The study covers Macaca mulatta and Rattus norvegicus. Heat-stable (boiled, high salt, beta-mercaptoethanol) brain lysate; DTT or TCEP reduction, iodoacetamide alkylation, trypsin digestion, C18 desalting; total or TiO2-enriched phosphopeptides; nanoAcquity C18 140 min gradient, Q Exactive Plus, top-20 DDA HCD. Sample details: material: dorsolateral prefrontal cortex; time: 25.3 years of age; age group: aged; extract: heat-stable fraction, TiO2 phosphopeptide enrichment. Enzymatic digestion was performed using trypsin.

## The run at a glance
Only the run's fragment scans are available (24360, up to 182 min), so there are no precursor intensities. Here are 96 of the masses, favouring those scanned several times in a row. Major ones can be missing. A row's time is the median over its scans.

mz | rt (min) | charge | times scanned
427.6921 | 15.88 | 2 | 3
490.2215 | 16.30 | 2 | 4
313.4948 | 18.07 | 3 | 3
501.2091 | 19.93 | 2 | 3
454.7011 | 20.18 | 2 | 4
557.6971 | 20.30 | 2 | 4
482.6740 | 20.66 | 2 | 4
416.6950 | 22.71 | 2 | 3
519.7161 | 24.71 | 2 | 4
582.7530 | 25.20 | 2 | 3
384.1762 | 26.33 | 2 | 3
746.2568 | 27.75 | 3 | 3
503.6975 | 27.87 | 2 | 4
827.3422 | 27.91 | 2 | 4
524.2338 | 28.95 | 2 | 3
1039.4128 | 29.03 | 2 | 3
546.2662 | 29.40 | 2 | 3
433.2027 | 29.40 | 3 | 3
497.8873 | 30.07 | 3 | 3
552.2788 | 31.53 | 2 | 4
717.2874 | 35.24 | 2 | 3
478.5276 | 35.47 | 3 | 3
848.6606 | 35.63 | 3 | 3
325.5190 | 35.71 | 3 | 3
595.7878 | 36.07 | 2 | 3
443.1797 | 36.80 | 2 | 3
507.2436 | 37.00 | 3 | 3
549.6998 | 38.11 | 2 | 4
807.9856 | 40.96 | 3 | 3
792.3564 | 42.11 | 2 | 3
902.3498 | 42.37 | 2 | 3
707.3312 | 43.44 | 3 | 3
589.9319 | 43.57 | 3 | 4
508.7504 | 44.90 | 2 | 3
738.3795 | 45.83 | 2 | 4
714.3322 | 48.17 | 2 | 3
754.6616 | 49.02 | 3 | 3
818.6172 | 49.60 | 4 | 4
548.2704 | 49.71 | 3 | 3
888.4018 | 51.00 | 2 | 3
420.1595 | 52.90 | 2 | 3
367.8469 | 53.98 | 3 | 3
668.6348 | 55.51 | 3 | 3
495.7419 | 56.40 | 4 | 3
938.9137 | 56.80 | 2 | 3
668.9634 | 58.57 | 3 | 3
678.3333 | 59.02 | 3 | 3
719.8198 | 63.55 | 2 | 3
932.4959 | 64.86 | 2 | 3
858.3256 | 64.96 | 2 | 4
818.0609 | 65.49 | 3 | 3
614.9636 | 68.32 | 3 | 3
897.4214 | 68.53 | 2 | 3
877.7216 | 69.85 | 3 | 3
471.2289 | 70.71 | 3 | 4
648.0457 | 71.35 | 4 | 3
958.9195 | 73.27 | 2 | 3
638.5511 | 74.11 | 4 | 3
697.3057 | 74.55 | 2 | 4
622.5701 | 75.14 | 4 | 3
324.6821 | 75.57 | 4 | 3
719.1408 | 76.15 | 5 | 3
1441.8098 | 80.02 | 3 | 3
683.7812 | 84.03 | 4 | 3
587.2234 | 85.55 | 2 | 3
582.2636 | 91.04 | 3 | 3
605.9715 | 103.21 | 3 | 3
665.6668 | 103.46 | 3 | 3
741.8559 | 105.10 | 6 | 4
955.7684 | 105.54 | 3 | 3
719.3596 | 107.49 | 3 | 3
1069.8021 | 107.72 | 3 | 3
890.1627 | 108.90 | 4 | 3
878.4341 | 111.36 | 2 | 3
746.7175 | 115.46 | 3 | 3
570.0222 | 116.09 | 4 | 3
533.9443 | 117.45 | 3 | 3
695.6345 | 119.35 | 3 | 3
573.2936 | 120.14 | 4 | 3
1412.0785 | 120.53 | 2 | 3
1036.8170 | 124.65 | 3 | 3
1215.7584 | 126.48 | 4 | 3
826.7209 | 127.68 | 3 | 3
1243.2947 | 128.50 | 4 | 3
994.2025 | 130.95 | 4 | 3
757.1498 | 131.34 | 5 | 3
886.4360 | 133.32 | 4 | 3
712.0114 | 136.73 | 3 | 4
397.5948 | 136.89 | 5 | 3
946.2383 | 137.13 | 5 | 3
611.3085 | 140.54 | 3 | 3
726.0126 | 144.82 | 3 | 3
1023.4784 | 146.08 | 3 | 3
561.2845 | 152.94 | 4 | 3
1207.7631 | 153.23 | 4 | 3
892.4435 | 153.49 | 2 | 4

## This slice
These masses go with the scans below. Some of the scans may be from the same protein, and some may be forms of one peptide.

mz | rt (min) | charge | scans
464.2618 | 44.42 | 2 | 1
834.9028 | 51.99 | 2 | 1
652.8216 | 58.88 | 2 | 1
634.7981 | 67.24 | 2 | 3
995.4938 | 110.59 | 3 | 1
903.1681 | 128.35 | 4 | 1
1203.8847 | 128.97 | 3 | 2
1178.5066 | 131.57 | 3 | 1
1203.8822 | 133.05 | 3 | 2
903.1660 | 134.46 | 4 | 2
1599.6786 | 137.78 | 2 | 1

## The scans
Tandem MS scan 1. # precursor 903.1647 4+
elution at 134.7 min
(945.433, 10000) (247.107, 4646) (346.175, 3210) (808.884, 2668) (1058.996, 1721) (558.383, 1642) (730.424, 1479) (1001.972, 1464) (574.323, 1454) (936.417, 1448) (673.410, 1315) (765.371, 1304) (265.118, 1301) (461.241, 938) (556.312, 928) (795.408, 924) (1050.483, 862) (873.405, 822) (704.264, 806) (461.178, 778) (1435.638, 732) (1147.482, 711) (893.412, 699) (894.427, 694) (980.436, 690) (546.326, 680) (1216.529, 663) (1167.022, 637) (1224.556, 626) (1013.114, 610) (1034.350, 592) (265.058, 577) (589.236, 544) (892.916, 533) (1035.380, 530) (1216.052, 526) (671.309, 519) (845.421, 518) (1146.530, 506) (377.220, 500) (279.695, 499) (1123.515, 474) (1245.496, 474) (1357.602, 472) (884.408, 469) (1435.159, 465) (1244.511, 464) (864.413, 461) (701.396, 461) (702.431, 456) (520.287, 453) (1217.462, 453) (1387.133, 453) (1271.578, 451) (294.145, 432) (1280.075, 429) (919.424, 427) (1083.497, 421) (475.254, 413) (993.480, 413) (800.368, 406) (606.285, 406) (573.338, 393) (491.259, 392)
Fragment ions: 945.433 (y17(2+)); 247.107 (b2-H2O); 346.175 (b3-H2O); 808.884 (y14(2+)); 1058.996 (y19(2+)); 558.383 (y4); 1001.972 (y18(2+)); 574.323 (b5); 936.417 (y17-H2O(2+)); 673.410 (y5); 765.371 (y13(2+)); 265.118 (b2); 461.241 (b4); 556.312 (b5-H2O); 1050.483 (y28(3+)); 873.405 (y15(2+)); 704.264 (internal-PS(+79.97)PVQD); 461.178 (internal-PS(+79.97)PV); 893.412 (y16-NH3(2+)); 980.436 (y26(3+)); 546.326 (a5); 1167.022 (y21(2+)); 1224.556 (y22(2+)); 265.058 (internal-PS(+79.97)); 589.236 (internal-PS(+79.97)PVQ); 892.916 (y16-H2O(2+)); 1216.052 (y22-NH3(2+)); 279.695 (y4(2+)); 1123.515 (y20(2+)); 864.413 (y15-H2O(2+)); 1280.075 (y23-NH3(2+)); 800.368 (y14-NH3(2+))
Matches: {"YTVPLPS(+79.97)PVQDSENLSGESGSFYEGTDDKVRR": "high, 85%", "something unlisted": "very low, 15%"}
Protein: Microtubule-associated protein (EGK_04746, G7N8T0)

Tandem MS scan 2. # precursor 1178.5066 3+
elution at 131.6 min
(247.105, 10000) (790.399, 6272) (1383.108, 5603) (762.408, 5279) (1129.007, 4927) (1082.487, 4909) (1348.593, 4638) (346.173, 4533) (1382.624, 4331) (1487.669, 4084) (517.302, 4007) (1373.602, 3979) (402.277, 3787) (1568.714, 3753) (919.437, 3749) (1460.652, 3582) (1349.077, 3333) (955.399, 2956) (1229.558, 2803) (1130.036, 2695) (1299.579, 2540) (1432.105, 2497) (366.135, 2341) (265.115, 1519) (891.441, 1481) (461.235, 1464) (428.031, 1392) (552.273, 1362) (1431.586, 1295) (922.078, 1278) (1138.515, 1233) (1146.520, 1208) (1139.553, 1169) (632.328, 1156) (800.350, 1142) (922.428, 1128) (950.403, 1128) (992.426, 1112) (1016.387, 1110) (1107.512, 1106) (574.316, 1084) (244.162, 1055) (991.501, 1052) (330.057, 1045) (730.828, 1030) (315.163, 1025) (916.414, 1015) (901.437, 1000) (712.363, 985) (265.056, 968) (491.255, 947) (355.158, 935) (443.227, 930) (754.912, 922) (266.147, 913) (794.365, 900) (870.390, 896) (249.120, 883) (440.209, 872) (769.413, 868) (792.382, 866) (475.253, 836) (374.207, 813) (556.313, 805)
Relative to scan 1, the neutral mass is about 76.13 Da lighter. Recurring here: that scan's b2, b4 and b5.
Fragment ions: 247.105 (b2-H2O); 790.399 (y7); 346.173 (b3-H2O); 517.302 (y4); 402.277 (y3); 919.437 (y8); 1460.652 (y13); 1229.558 (y10); 1299.579 (y11-NH3); 265.115 (b2); 461.235 (b4); 1431.586 (y26-H3PO4(2+)); 632.328 (y5); 574.316 (b5); 730.828 (y13(2+)); 265.056 (internal-PS(+79.97)); 443.227 (b4-H2O); 440.209 (internal-PVQD); 556.313 (b5-H2O)
Matches: {"YTVPLPS(+79.97)PVQDSENLS(+79.97)GESGSFYEGTDDKVR": "low, 60%", "YTVPLPS(+79.97)PVQDS(+79.97)ENLSGESGSFYEGTDDKVR": "very low, 20%", "YTVPLPSPVQDS(+79.97)ENLS(+79.97)GESGSFYEGTDDKVR": "very low, 10%"}
The fragments leave the site open.
Protein: Microtubule-associated protein (EGK_04746, G7N8T0)

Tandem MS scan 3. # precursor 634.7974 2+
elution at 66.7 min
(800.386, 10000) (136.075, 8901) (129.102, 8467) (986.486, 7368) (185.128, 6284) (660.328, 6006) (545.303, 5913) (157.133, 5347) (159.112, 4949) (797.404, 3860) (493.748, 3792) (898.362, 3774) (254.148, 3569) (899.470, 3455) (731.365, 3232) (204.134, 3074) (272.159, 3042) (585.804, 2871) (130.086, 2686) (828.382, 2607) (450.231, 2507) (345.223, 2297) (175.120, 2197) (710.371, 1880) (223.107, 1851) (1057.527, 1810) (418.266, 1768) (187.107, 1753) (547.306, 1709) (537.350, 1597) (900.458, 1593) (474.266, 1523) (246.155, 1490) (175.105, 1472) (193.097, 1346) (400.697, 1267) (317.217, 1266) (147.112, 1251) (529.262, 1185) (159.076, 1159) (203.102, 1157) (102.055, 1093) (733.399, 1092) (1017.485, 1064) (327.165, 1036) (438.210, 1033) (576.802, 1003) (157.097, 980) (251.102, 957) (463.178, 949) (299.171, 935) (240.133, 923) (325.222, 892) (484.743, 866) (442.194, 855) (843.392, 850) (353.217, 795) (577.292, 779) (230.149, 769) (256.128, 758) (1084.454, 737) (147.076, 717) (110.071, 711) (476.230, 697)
Fragment ions: 800.386 (y8-H3PO4); 986.486 (y10-H3PO4); 185.128 (b2); 660.328 (y6); 545.303 (y5); 157.133 (a2); 159.112 (internal-SV-CO); 493.748 (y10-H3PO4(2+)); 898.362 (y8); 254.148 (b3-H2O); 731.365 (y7); 272.159 (b3); 585.804 (parent-H3PO4(2+)); 450.231 (y9-H3PO4(2+)); 345.223 (y3); 175.120 (y1); 1057.527 (y11-H3PO4); 187.107 (internal-SV); 474.266 (y4); 246.155 (y2); 400.697 (y8-H3PO4(2+)); 529.262 (y11-H3PO4(2+)); 159.076 (internal-AS); 102.055 (Imm-E); 353.217 (b4-H2O); 1084.454 (y10)
Matches: {"LASVS(+79.97)ADAEVAR": "very high, 99%"}
Protein: Microtubule-associated protein (EGK_04746, G7N8T0)

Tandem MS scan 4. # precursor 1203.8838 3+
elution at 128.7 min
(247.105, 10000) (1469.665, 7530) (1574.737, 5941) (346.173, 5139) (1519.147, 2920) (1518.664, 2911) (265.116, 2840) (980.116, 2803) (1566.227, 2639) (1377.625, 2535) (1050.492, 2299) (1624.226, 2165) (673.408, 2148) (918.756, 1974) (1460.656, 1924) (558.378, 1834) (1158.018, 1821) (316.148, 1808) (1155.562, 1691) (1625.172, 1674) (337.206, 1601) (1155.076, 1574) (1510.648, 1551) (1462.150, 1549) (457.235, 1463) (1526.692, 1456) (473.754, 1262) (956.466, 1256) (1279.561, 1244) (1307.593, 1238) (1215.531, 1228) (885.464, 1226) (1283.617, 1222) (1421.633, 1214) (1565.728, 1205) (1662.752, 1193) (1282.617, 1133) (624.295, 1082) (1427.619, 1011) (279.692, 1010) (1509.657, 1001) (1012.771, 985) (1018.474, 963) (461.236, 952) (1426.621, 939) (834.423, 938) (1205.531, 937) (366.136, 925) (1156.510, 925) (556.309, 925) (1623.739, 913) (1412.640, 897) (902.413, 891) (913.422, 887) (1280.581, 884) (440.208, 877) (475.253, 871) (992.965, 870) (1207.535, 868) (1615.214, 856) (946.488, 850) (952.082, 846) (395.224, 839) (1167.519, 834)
Fragment ions: 247.105 (b2-H2O); 1469.665 (y27-H3PO4(2+)); 1574.737 (y29-H3PO4(2+)); 346.173 (b3-H2O); 1518.664 (y27(2+)); 265.116 (b2); 1377.625 (y25-H3PO4(2+)); 673.408 (y5); 558.378 (y4); 1158.018 (y21-H3PO4(2+)); 337.206 (y5(2+)); 473.754 (y8(2+)); 1279.561 (y23-H3PO4(2+)); 1215.531 (y22-H3PO4(2+)); 624.295 (internal-PSPVQD); 279.692 (y4(2+)); 1509.657 (y27-H2O(2+)); 461.236 (b4); 1426.621 (y25(2+)); 556.309 (b5-H2O); 1623.739 (y29(2+)); 440.208 (internal-PVQD); 992.965 (y18-H3PO4(2+)); 1615.214 (y29-NH3(2+)); 946.488 (y8); 395.224 (internal-PLPS)
Matches: {"YTVPLPSPVQDSENLS(+79.97)GESGSFYEGTDDKVRR": "very low, 30%", "YTVPLPSPVQDSENLSGESGS(+79.97)FYEGTDDKVRR": "very low, 30%", "YTVPLPSPVQDSENLSGES(+79.97)GSFYEGTDDKVRR": "very low, 25%", "something unlisted": "very low, 15%"}
The fragments leave the site open.
Protein: Microtubule-associated protein (EGK_04746, G7N8T0)

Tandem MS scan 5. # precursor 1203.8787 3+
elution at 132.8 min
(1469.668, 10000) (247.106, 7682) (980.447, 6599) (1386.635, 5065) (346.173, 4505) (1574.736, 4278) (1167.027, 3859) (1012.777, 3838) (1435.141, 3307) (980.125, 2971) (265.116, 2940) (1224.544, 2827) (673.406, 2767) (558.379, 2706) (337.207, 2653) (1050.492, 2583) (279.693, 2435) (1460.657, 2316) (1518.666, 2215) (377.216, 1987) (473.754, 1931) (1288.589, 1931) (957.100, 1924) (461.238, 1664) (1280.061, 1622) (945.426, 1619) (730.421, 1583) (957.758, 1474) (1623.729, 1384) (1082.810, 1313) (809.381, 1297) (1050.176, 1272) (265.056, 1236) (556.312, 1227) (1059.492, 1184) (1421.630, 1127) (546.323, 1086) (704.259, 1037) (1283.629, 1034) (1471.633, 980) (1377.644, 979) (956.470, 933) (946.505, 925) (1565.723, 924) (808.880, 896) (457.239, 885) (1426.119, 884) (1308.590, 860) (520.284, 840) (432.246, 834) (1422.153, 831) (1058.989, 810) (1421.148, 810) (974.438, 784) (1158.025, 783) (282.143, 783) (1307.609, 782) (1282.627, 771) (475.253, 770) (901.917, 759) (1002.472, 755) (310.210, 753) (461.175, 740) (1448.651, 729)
The same neutral mass as scan 1, in a different charge state, but 2 min earlier. The peaks in common include that scan's y4, y4(2+), y5, y14(2+), y17(2+), y19(2+), y21(2+) and y22(2+).
Fragment ions: 1469.668 (y27-H3PO4(2+)); 247.106 (b2-H2O); 1386.635 (y25(2+)); 346.173 (b3-H2O); 1574.736 (y29-H3PO4(2+)); 1167.027 (y21(2+)); 265.116 (b2); 1224.544 (y22(2+)); 673.406 (y5); 558.379 (y4); 337.207 (y5(2+)); 1050.492 (y19-NH3(2+)); 279.693 (y4(2+)); 1518.666 (y27(2+)); 473.754 (y8(2+)); 1288.589 (y23(2+)); 461.238 (b4); 1280.061 (y23-NH3(2+)); 945.426 (y17(2+)); 1623.729 (y29(2+)); 809.381 (y14(2+)+i); 265.056 (internal-PS(+79.97)); 556.312 (b5-H2O); 1059.492 (y19(2+)+i); 704.259 (internal-PS(+79.97)PVQD); 1377.644 (y25-H2O(2+)); 946.505 (y8); 808.880 (y14(2+)); 1058.989 (y19(2+)); 1421.148 (y26-H3PO4(2+)); 1158.025 (y21-H2O(2+)); 901.917 (y16(2+)); 310.210 (internal-VPL); 461.175 (internal-PS(+79.97)PV)
Matches: {"YTVPLPS(+79.97)PVQDSENLSGESGSFYEGTDDKVRR": "high, 90%"}
Protein: Microtubule-associated protein (EGK_04746, G7N8T0)

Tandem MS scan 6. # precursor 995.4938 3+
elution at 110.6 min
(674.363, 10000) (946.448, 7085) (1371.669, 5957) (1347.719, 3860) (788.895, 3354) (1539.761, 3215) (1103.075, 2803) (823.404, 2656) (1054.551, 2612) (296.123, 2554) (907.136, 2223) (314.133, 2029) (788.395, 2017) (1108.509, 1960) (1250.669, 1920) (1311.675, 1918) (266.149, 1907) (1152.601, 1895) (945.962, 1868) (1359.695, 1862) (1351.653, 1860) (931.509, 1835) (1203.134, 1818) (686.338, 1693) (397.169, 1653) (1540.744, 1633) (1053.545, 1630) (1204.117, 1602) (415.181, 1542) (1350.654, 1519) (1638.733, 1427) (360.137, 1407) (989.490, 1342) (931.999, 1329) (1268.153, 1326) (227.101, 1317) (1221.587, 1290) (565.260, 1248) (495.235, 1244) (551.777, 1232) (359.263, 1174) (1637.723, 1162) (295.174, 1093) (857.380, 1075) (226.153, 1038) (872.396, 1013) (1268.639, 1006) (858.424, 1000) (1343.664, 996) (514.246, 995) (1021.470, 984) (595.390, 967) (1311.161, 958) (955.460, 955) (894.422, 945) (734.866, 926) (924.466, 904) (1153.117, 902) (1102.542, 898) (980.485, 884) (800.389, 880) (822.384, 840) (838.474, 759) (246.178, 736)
Fragment ions: 674.363 (y12(2+)); 1347.719 (y12); 1539.761 (b15-H3PO4); 1103.075 (y20(2+)); 1054.551 (y9); 296.123 (internal-PSE-H2O); 314.133 (internal-PSE); 1250.669 (y11); 266.149 (b3-H3PO4); 1152.601 (y21(2+)); 1359.695 (y25(2+)); 931.509 (y17(2+)); 1203.134 (y22(2+)); 1053.545 (y19(2+)); 415.181 (internal-PSET); 1638.733 (b15+i); 989.490 (parent-H2O(3+)); 359.263 (y3); 1637.723 (b15); 514.246 (internal-PSETV); 595.390 (y5); 1311.161 (y24(2+)); 838.474 (y7); 246.178 (y2)
Matches: {"S(+79.97)VPSETVVEDSRTGLPPVTDENHVIVK": "very high, 98%"}
Protein: Microtubule-associated protein (EGK_04746, G7N8T0)

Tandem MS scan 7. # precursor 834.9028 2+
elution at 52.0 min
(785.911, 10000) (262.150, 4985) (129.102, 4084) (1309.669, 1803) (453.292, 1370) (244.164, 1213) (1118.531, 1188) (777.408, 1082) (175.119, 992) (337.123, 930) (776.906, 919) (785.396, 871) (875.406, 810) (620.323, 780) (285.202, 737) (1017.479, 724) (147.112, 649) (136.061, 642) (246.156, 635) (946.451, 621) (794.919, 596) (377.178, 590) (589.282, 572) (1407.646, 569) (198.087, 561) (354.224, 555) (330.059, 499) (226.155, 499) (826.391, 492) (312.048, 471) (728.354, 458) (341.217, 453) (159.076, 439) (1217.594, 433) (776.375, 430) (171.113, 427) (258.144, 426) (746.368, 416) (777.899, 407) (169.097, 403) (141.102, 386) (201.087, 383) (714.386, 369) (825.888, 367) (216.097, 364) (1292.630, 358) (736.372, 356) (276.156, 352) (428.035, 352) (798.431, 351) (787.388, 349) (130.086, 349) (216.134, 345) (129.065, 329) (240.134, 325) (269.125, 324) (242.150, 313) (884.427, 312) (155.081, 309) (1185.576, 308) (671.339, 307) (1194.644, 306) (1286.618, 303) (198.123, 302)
Fragment ions: 785.911 (parent-H3PO4(2+)); 262.150 (y2); 1309.669 (b12-H3PO4); 453.292 (b4-H3PO4); 1118.531 (y10); 175.119 (y1); 285.202 (b2); 377.178 (y3); 1407.646 (b12); 354.224 (b3-H3PO4); 826.391 (parent-NH3(2+)); 1217.594 (y11); 825.888 (parent-H2O(2+)); 1292.630 (b11); 787.388 (y7-H2O); 1194.644 (b11-H3PO4); 1286.618 (y12-H3PO4)
Matches: {"RKS(+79.97)VPSETVVEDSR": "high, 90%"}
Protein: Microtubule-associated protein (EGK_04746, G7N8T0)

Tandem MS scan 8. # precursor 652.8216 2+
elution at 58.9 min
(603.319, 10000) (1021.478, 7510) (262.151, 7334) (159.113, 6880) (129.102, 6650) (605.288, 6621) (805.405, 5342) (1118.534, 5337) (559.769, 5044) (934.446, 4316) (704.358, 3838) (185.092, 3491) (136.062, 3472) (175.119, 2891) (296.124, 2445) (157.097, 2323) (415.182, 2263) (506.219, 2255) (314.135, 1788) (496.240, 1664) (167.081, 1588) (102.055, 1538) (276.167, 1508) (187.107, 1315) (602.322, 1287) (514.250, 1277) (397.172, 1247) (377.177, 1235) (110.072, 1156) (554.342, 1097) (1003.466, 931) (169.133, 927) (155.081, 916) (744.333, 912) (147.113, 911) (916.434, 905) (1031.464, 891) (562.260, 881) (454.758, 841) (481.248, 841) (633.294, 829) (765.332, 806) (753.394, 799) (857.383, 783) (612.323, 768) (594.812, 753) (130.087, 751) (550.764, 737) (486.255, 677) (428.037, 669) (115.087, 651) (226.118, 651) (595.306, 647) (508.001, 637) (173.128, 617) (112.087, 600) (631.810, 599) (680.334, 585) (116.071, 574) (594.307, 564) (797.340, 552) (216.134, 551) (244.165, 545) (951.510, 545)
Relative to scan 7, the neutral mass is about 364.16 Da lighter. Recurring here: scan 7's y1, y2, y3 and y10.
Fragment ions: 1021.478 (y9); 262.151 (y2); 159.113 (a2); 605.288 (y5); 805.405 (y7); 1118.534 (y10); 559.769 (y10(2+)); 934.446 (y8); 704.358 (y6); 185.092 (internal-PS); 175.119 (y1); 296.124 (internal-PSE-H2O); 157.097 (internal-PS-CO); 415.182 (internal-PSET); 506.219 (y4); 314.135 (internal-PSE); 167.081 (internal-PS-H2O); 102.055 (Imm-E); 187.107 (b2); 514.250 (internal-PSETV); 377.177 (y3); 1003.466 (y9-H2O); 916.434 (y8-H2O); 550.764 (y10-H2O(2+)); 112.087 (Imm-R-NH3)
Matches: {"SVPSETVVEDSR": "very high, 99%"}
Protein: Microtubule-associated protein (EGK_04746, G7N8T0)

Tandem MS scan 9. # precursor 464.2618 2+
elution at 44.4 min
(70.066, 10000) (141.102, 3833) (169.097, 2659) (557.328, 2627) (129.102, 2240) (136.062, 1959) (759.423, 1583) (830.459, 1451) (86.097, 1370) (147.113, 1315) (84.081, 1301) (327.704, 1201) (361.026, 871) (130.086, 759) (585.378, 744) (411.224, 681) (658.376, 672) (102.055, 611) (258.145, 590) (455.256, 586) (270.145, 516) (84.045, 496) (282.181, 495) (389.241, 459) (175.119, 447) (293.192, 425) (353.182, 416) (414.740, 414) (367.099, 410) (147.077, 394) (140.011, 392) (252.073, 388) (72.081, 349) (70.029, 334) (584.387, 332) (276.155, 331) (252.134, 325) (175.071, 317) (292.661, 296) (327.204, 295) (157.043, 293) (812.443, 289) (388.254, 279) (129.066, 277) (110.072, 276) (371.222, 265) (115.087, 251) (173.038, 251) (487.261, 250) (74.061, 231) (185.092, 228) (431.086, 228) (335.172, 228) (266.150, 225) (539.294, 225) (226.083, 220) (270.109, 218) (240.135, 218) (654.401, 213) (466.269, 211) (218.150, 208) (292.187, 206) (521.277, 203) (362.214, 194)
Fragment ions: 70.066 (Imm-P); 141.102 (a2); 169.097 (b2); 557.328 (y5); 129.102 (y1-H2O); 759.423 (y7); 830.459 (y8); 86.097 (Imm-L/I); 147.113 (y1); 84.081 (Imm-K-NH3); 130.086 (y1-NH3); 411.224 (internal-PALE); 658.376 (y6); 102.055 (Imm-E); 258.145 (y2-H2O); 455.256 (parent-H2O(2+)); 270.145 (b3); 84.045 (Imm-E-H2O); 282.181 (internal-PAL); 389.241 (y3); 353.182 (b4-H2O); 276.155 (y2); 252.134 (b3-H2O); 812.443 (y8-H2O); 74.061 (Imm-T)
Matches: {"PATTPALEK": "very high, 99%"}
Protein: Microtubule-associated protein (EGK_04746, G7N8T0)

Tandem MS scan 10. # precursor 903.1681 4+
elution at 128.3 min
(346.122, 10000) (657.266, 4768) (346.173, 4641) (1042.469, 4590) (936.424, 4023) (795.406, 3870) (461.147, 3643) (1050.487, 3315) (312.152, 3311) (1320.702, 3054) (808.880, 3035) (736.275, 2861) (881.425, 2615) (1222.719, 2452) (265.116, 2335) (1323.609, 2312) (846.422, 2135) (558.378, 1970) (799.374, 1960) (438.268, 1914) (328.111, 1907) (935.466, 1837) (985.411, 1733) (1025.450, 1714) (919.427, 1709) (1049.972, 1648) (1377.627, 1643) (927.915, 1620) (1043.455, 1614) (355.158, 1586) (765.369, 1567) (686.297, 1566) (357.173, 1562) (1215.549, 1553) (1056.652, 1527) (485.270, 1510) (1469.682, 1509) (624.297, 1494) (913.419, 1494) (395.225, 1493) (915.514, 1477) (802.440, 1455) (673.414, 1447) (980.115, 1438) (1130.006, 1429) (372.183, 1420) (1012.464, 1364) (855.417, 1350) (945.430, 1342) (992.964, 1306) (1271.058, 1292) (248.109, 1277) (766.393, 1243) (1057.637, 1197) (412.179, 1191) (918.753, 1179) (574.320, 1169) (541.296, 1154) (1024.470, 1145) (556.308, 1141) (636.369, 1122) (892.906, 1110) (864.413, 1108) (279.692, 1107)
The same precursor as scan 1, but 6 min earlier. A modification may sit on another residue here, which would move the fragments between the two sites. The peaks in common include scan 1's b2, b5, y4, y4(2+), y5, y13(2+) and y28(3+).
Fragment ions: 657.266 (y17(3+)); 346.173 (b3-H2O); 936.424 (y17-H3PO4(2+)); 1050.487 (y28(3+)); 265.116 (b2); 558.378 (y4); 985.411 (y17(2+)); 1049.972 (y19-H3PO4(2+)); 1377.627 (y25-H3PO4(2+)); 765.369 (y13(2+)); 357.173 (internal-ENL); 1215.549 (y22-H3PO4(2+)); 1469.682 (y27-H3PO4(2+)); 624.297 (internal-PSPVQD); 395.225 (internal-PLPS); 673.414 (y5); 372.183 (internal-NLSG); 992.964 (y18-H3PO4(2+)); 574.320 (b5); 556.308 (b5-H2O); 892.906 (y16-H3PO4(2+)); 864.413 (y15-H3PO4(2+)); 279.692 (y4(2+))
Matches: {"YTVPLPSPVQDSENLSGES(+79.97)GSFYEGTDDKVRR": "low, 55%", "YTVPLPSPVQDSENLS(+79.97)GESGSFYEGTDDKVRR": "very low, 30%", "something unlisted": "very low, 15%"}
The fragments leave the site open.
Protein: Microtubule-associated protein (EGK_04746, G7N8T0)

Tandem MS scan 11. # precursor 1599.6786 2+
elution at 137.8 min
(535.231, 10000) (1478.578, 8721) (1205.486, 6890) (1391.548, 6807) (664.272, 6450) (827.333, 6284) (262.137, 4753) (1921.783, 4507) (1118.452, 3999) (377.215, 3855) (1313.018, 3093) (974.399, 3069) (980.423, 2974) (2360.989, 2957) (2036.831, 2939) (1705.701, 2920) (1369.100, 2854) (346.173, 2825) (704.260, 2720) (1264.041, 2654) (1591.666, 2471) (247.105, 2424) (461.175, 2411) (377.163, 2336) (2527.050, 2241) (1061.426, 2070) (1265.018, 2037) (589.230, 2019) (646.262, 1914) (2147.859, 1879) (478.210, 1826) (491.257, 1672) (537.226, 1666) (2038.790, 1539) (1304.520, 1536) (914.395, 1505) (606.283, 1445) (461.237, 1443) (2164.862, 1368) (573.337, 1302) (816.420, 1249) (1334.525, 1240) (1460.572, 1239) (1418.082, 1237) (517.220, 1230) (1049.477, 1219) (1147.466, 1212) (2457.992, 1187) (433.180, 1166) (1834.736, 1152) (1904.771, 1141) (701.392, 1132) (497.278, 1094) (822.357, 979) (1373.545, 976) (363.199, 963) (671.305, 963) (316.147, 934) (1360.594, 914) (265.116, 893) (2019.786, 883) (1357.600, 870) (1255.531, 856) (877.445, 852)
Against scan 5, the neutral mass is about 411.27 Da lighter. Recurring here: scan 5's b2 and b4. Moved by the same mass, divided by the ion's charge: that scan's y5 to 262.137 (y2 here), y8 to 535.231 (y5 here), y27(2+) to 1313.018 (y24(2+) here), y29(2+) to 1418.082 (y26(2+) here).
Fragment ions: 535.231 (y5); 1478.578 (y14); 1205.486 (y11); 1391.548 (y13); 664.272 (y6); 827.333 (y7); 262.137 (y2); 1921.783 (y18); 1118.452 (y10); 1313.018 (y24(2+)); 974.399 (y8); 2360.989 (y22); 1705.701 (y16); 1369.100 (y26-H3PO4(2+)); 346.173 (b3-H2O); 704.260 (internal-PS(+79.97)PVQD); 1591.666 (y15); 247.105 (b2-H2O); 461.175 (internal-PS(+79.97)PV); 377.163 (y3); 2527.050 (y24-H3PO4); 1061.426 (y9); 589.230 (internal-PS(+79.97)PVQ); 646.262 (y6-H2O); 478.210 (y4); 461.237 (b4); 2164.862 (y20); 1334.525 (y12); 1460.572 (y14-H2O); 1418.082 (y26(2+)); 517.220 (y5-H2O); 1834.736 (y17); 1373.545 (y13-H2O); 265.116 (b2); 2019.786 (y19-NH3)
Matches: {"YTVPLPS(+79.97)PVQDSENLSGESGSFYEGTDDK": "high, 90%"}
Protein: Microtubule-associated protein (EGK_04746, G7N8T0)

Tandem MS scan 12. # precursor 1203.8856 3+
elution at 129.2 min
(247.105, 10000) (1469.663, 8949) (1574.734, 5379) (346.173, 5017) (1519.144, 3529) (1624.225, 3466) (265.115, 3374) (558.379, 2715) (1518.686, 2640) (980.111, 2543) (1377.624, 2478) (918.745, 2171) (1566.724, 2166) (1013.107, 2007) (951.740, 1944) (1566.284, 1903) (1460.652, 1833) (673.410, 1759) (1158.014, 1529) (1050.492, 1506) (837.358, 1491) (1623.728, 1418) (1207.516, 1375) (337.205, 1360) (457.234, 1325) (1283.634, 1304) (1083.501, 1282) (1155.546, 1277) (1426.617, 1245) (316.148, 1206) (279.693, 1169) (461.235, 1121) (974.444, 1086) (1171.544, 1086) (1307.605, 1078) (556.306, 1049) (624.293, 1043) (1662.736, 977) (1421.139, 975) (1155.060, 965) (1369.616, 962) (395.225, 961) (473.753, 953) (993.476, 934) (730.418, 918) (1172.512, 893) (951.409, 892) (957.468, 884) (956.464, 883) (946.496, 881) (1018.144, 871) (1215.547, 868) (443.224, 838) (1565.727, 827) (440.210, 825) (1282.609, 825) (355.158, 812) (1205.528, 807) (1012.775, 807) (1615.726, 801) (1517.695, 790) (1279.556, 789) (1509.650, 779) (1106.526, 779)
Fragment ions: 247.105 (b2-H2O); 1469.663 (y27-H3PO4(2+)); 1574.734 (y29-H3PO4(2+)); 346.173 (b3-H2O); 1624.225 (y29(2+)+i); 265.115 (b2); 558.379 (y4); 1377.624 (y25-H3PO4(2+)); 673.410 (y5); 1158.014 (y21-H3PO4(2+)); 1623.728 (y29(2+)); 337.205 (y5(2+)); 1426.617 (y25(2+)); 279.693 (y4(2+)); 461.235 (b4); 556.306 (b5-H2O); 624.293 (internal-PSPVQD); 1421.139 (y26-H3PO4(2+)); 395.225 (internal-PLPS); 473.753 (y8(2+)); 946.496 (y8); 1215.547 (y22-H3PO4(2+)); 443.224 (b4-H2O); 440.210 (internal-PVQD); 1279.556 (y23-H3PO4(2+)); 1509.650 (y27-H2O(2+))
Matches: {"YTVPLPSPVQDS(+79.97)ENLSGESGSFYEGTDDKVRR": "very low, 25%", "YTVPLPSPVQDSENLSGESGS(+79.97)FYEGTDDKVRR": "very low, 20%", "YTVPLPSPVQDSENLSGES(+79.97)GSFYEGTDDKVRR": "very low, 20%", "YTVPLPSPVQDSENLS(+79.97)GESGSFYEGTDDKVRR": "very low, 20%"}
The fragments leave the site open.
Protein: Microtubule-associated protein (EGK_04746, G7N8T0)

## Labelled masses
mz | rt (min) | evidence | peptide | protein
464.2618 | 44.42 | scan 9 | PATTPALEK | Microtubule-associated protein (G7N8T0)
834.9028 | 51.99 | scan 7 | RKS(+79.97)VPSETVVEDSR | Microtubule-associated protein (G7N8T0)
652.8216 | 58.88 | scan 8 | SVPSETVVEDSR | Microtubule-associated protein (G7N8T0)
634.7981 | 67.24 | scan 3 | LASVS(+79.97)ADAEVAR | Microtubule-associated protein (G7N8T0)
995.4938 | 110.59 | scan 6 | S(+79.97)VPSETVVEDSRTGLPPVTDENHVIVK | Microtubule-associated protein (G7N8T0)
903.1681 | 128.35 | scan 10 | YTVPLPSPVQDSENLSGES(+79.97)GSFYEGTDDKVRR (site uncertain) | Microtubule-associated protein (G7N8T0)
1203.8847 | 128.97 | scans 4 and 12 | YTVPLPSPVQDSENLS(+79.97)GESGSFYEGTDDKVRR (site uncertain) | Microtubule-associated protein (G7N8T0)
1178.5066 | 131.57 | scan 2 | YTVPLPS(+79.97)PVQDSENLS(+79.97)GESGSFYEGTDDKVR (site uncertain) | Microtubule-associated protein (G7N8T0)
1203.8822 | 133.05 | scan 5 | YTVPLPS(+79.97)PVQDSENLSGESGSFYEGTDDKVRR | Microtubule-associated protein (G7N8T0)
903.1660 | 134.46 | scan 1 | YTVPLPS(+79.97)PVQDSENLSGESGSFYEGTDDKVRR | Microtubule-associated protein (G7N8T0)
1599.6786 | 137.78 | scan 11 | YTVPLPS(+79.97)PVQDSENLSGESGSFYEGTDDK | Microtubule-associated protein (G7N8T0)

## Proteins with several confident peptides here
- Scans 1, 2, 3, 4, 5, 6, 7, 8, 9, 10, 11 and 12: 8 peptides of Microtubule-associated protein (EGK_04746, G7N8T0). These scans cover residues 747-755, 819-859 and 875-906 of its 1827 residues.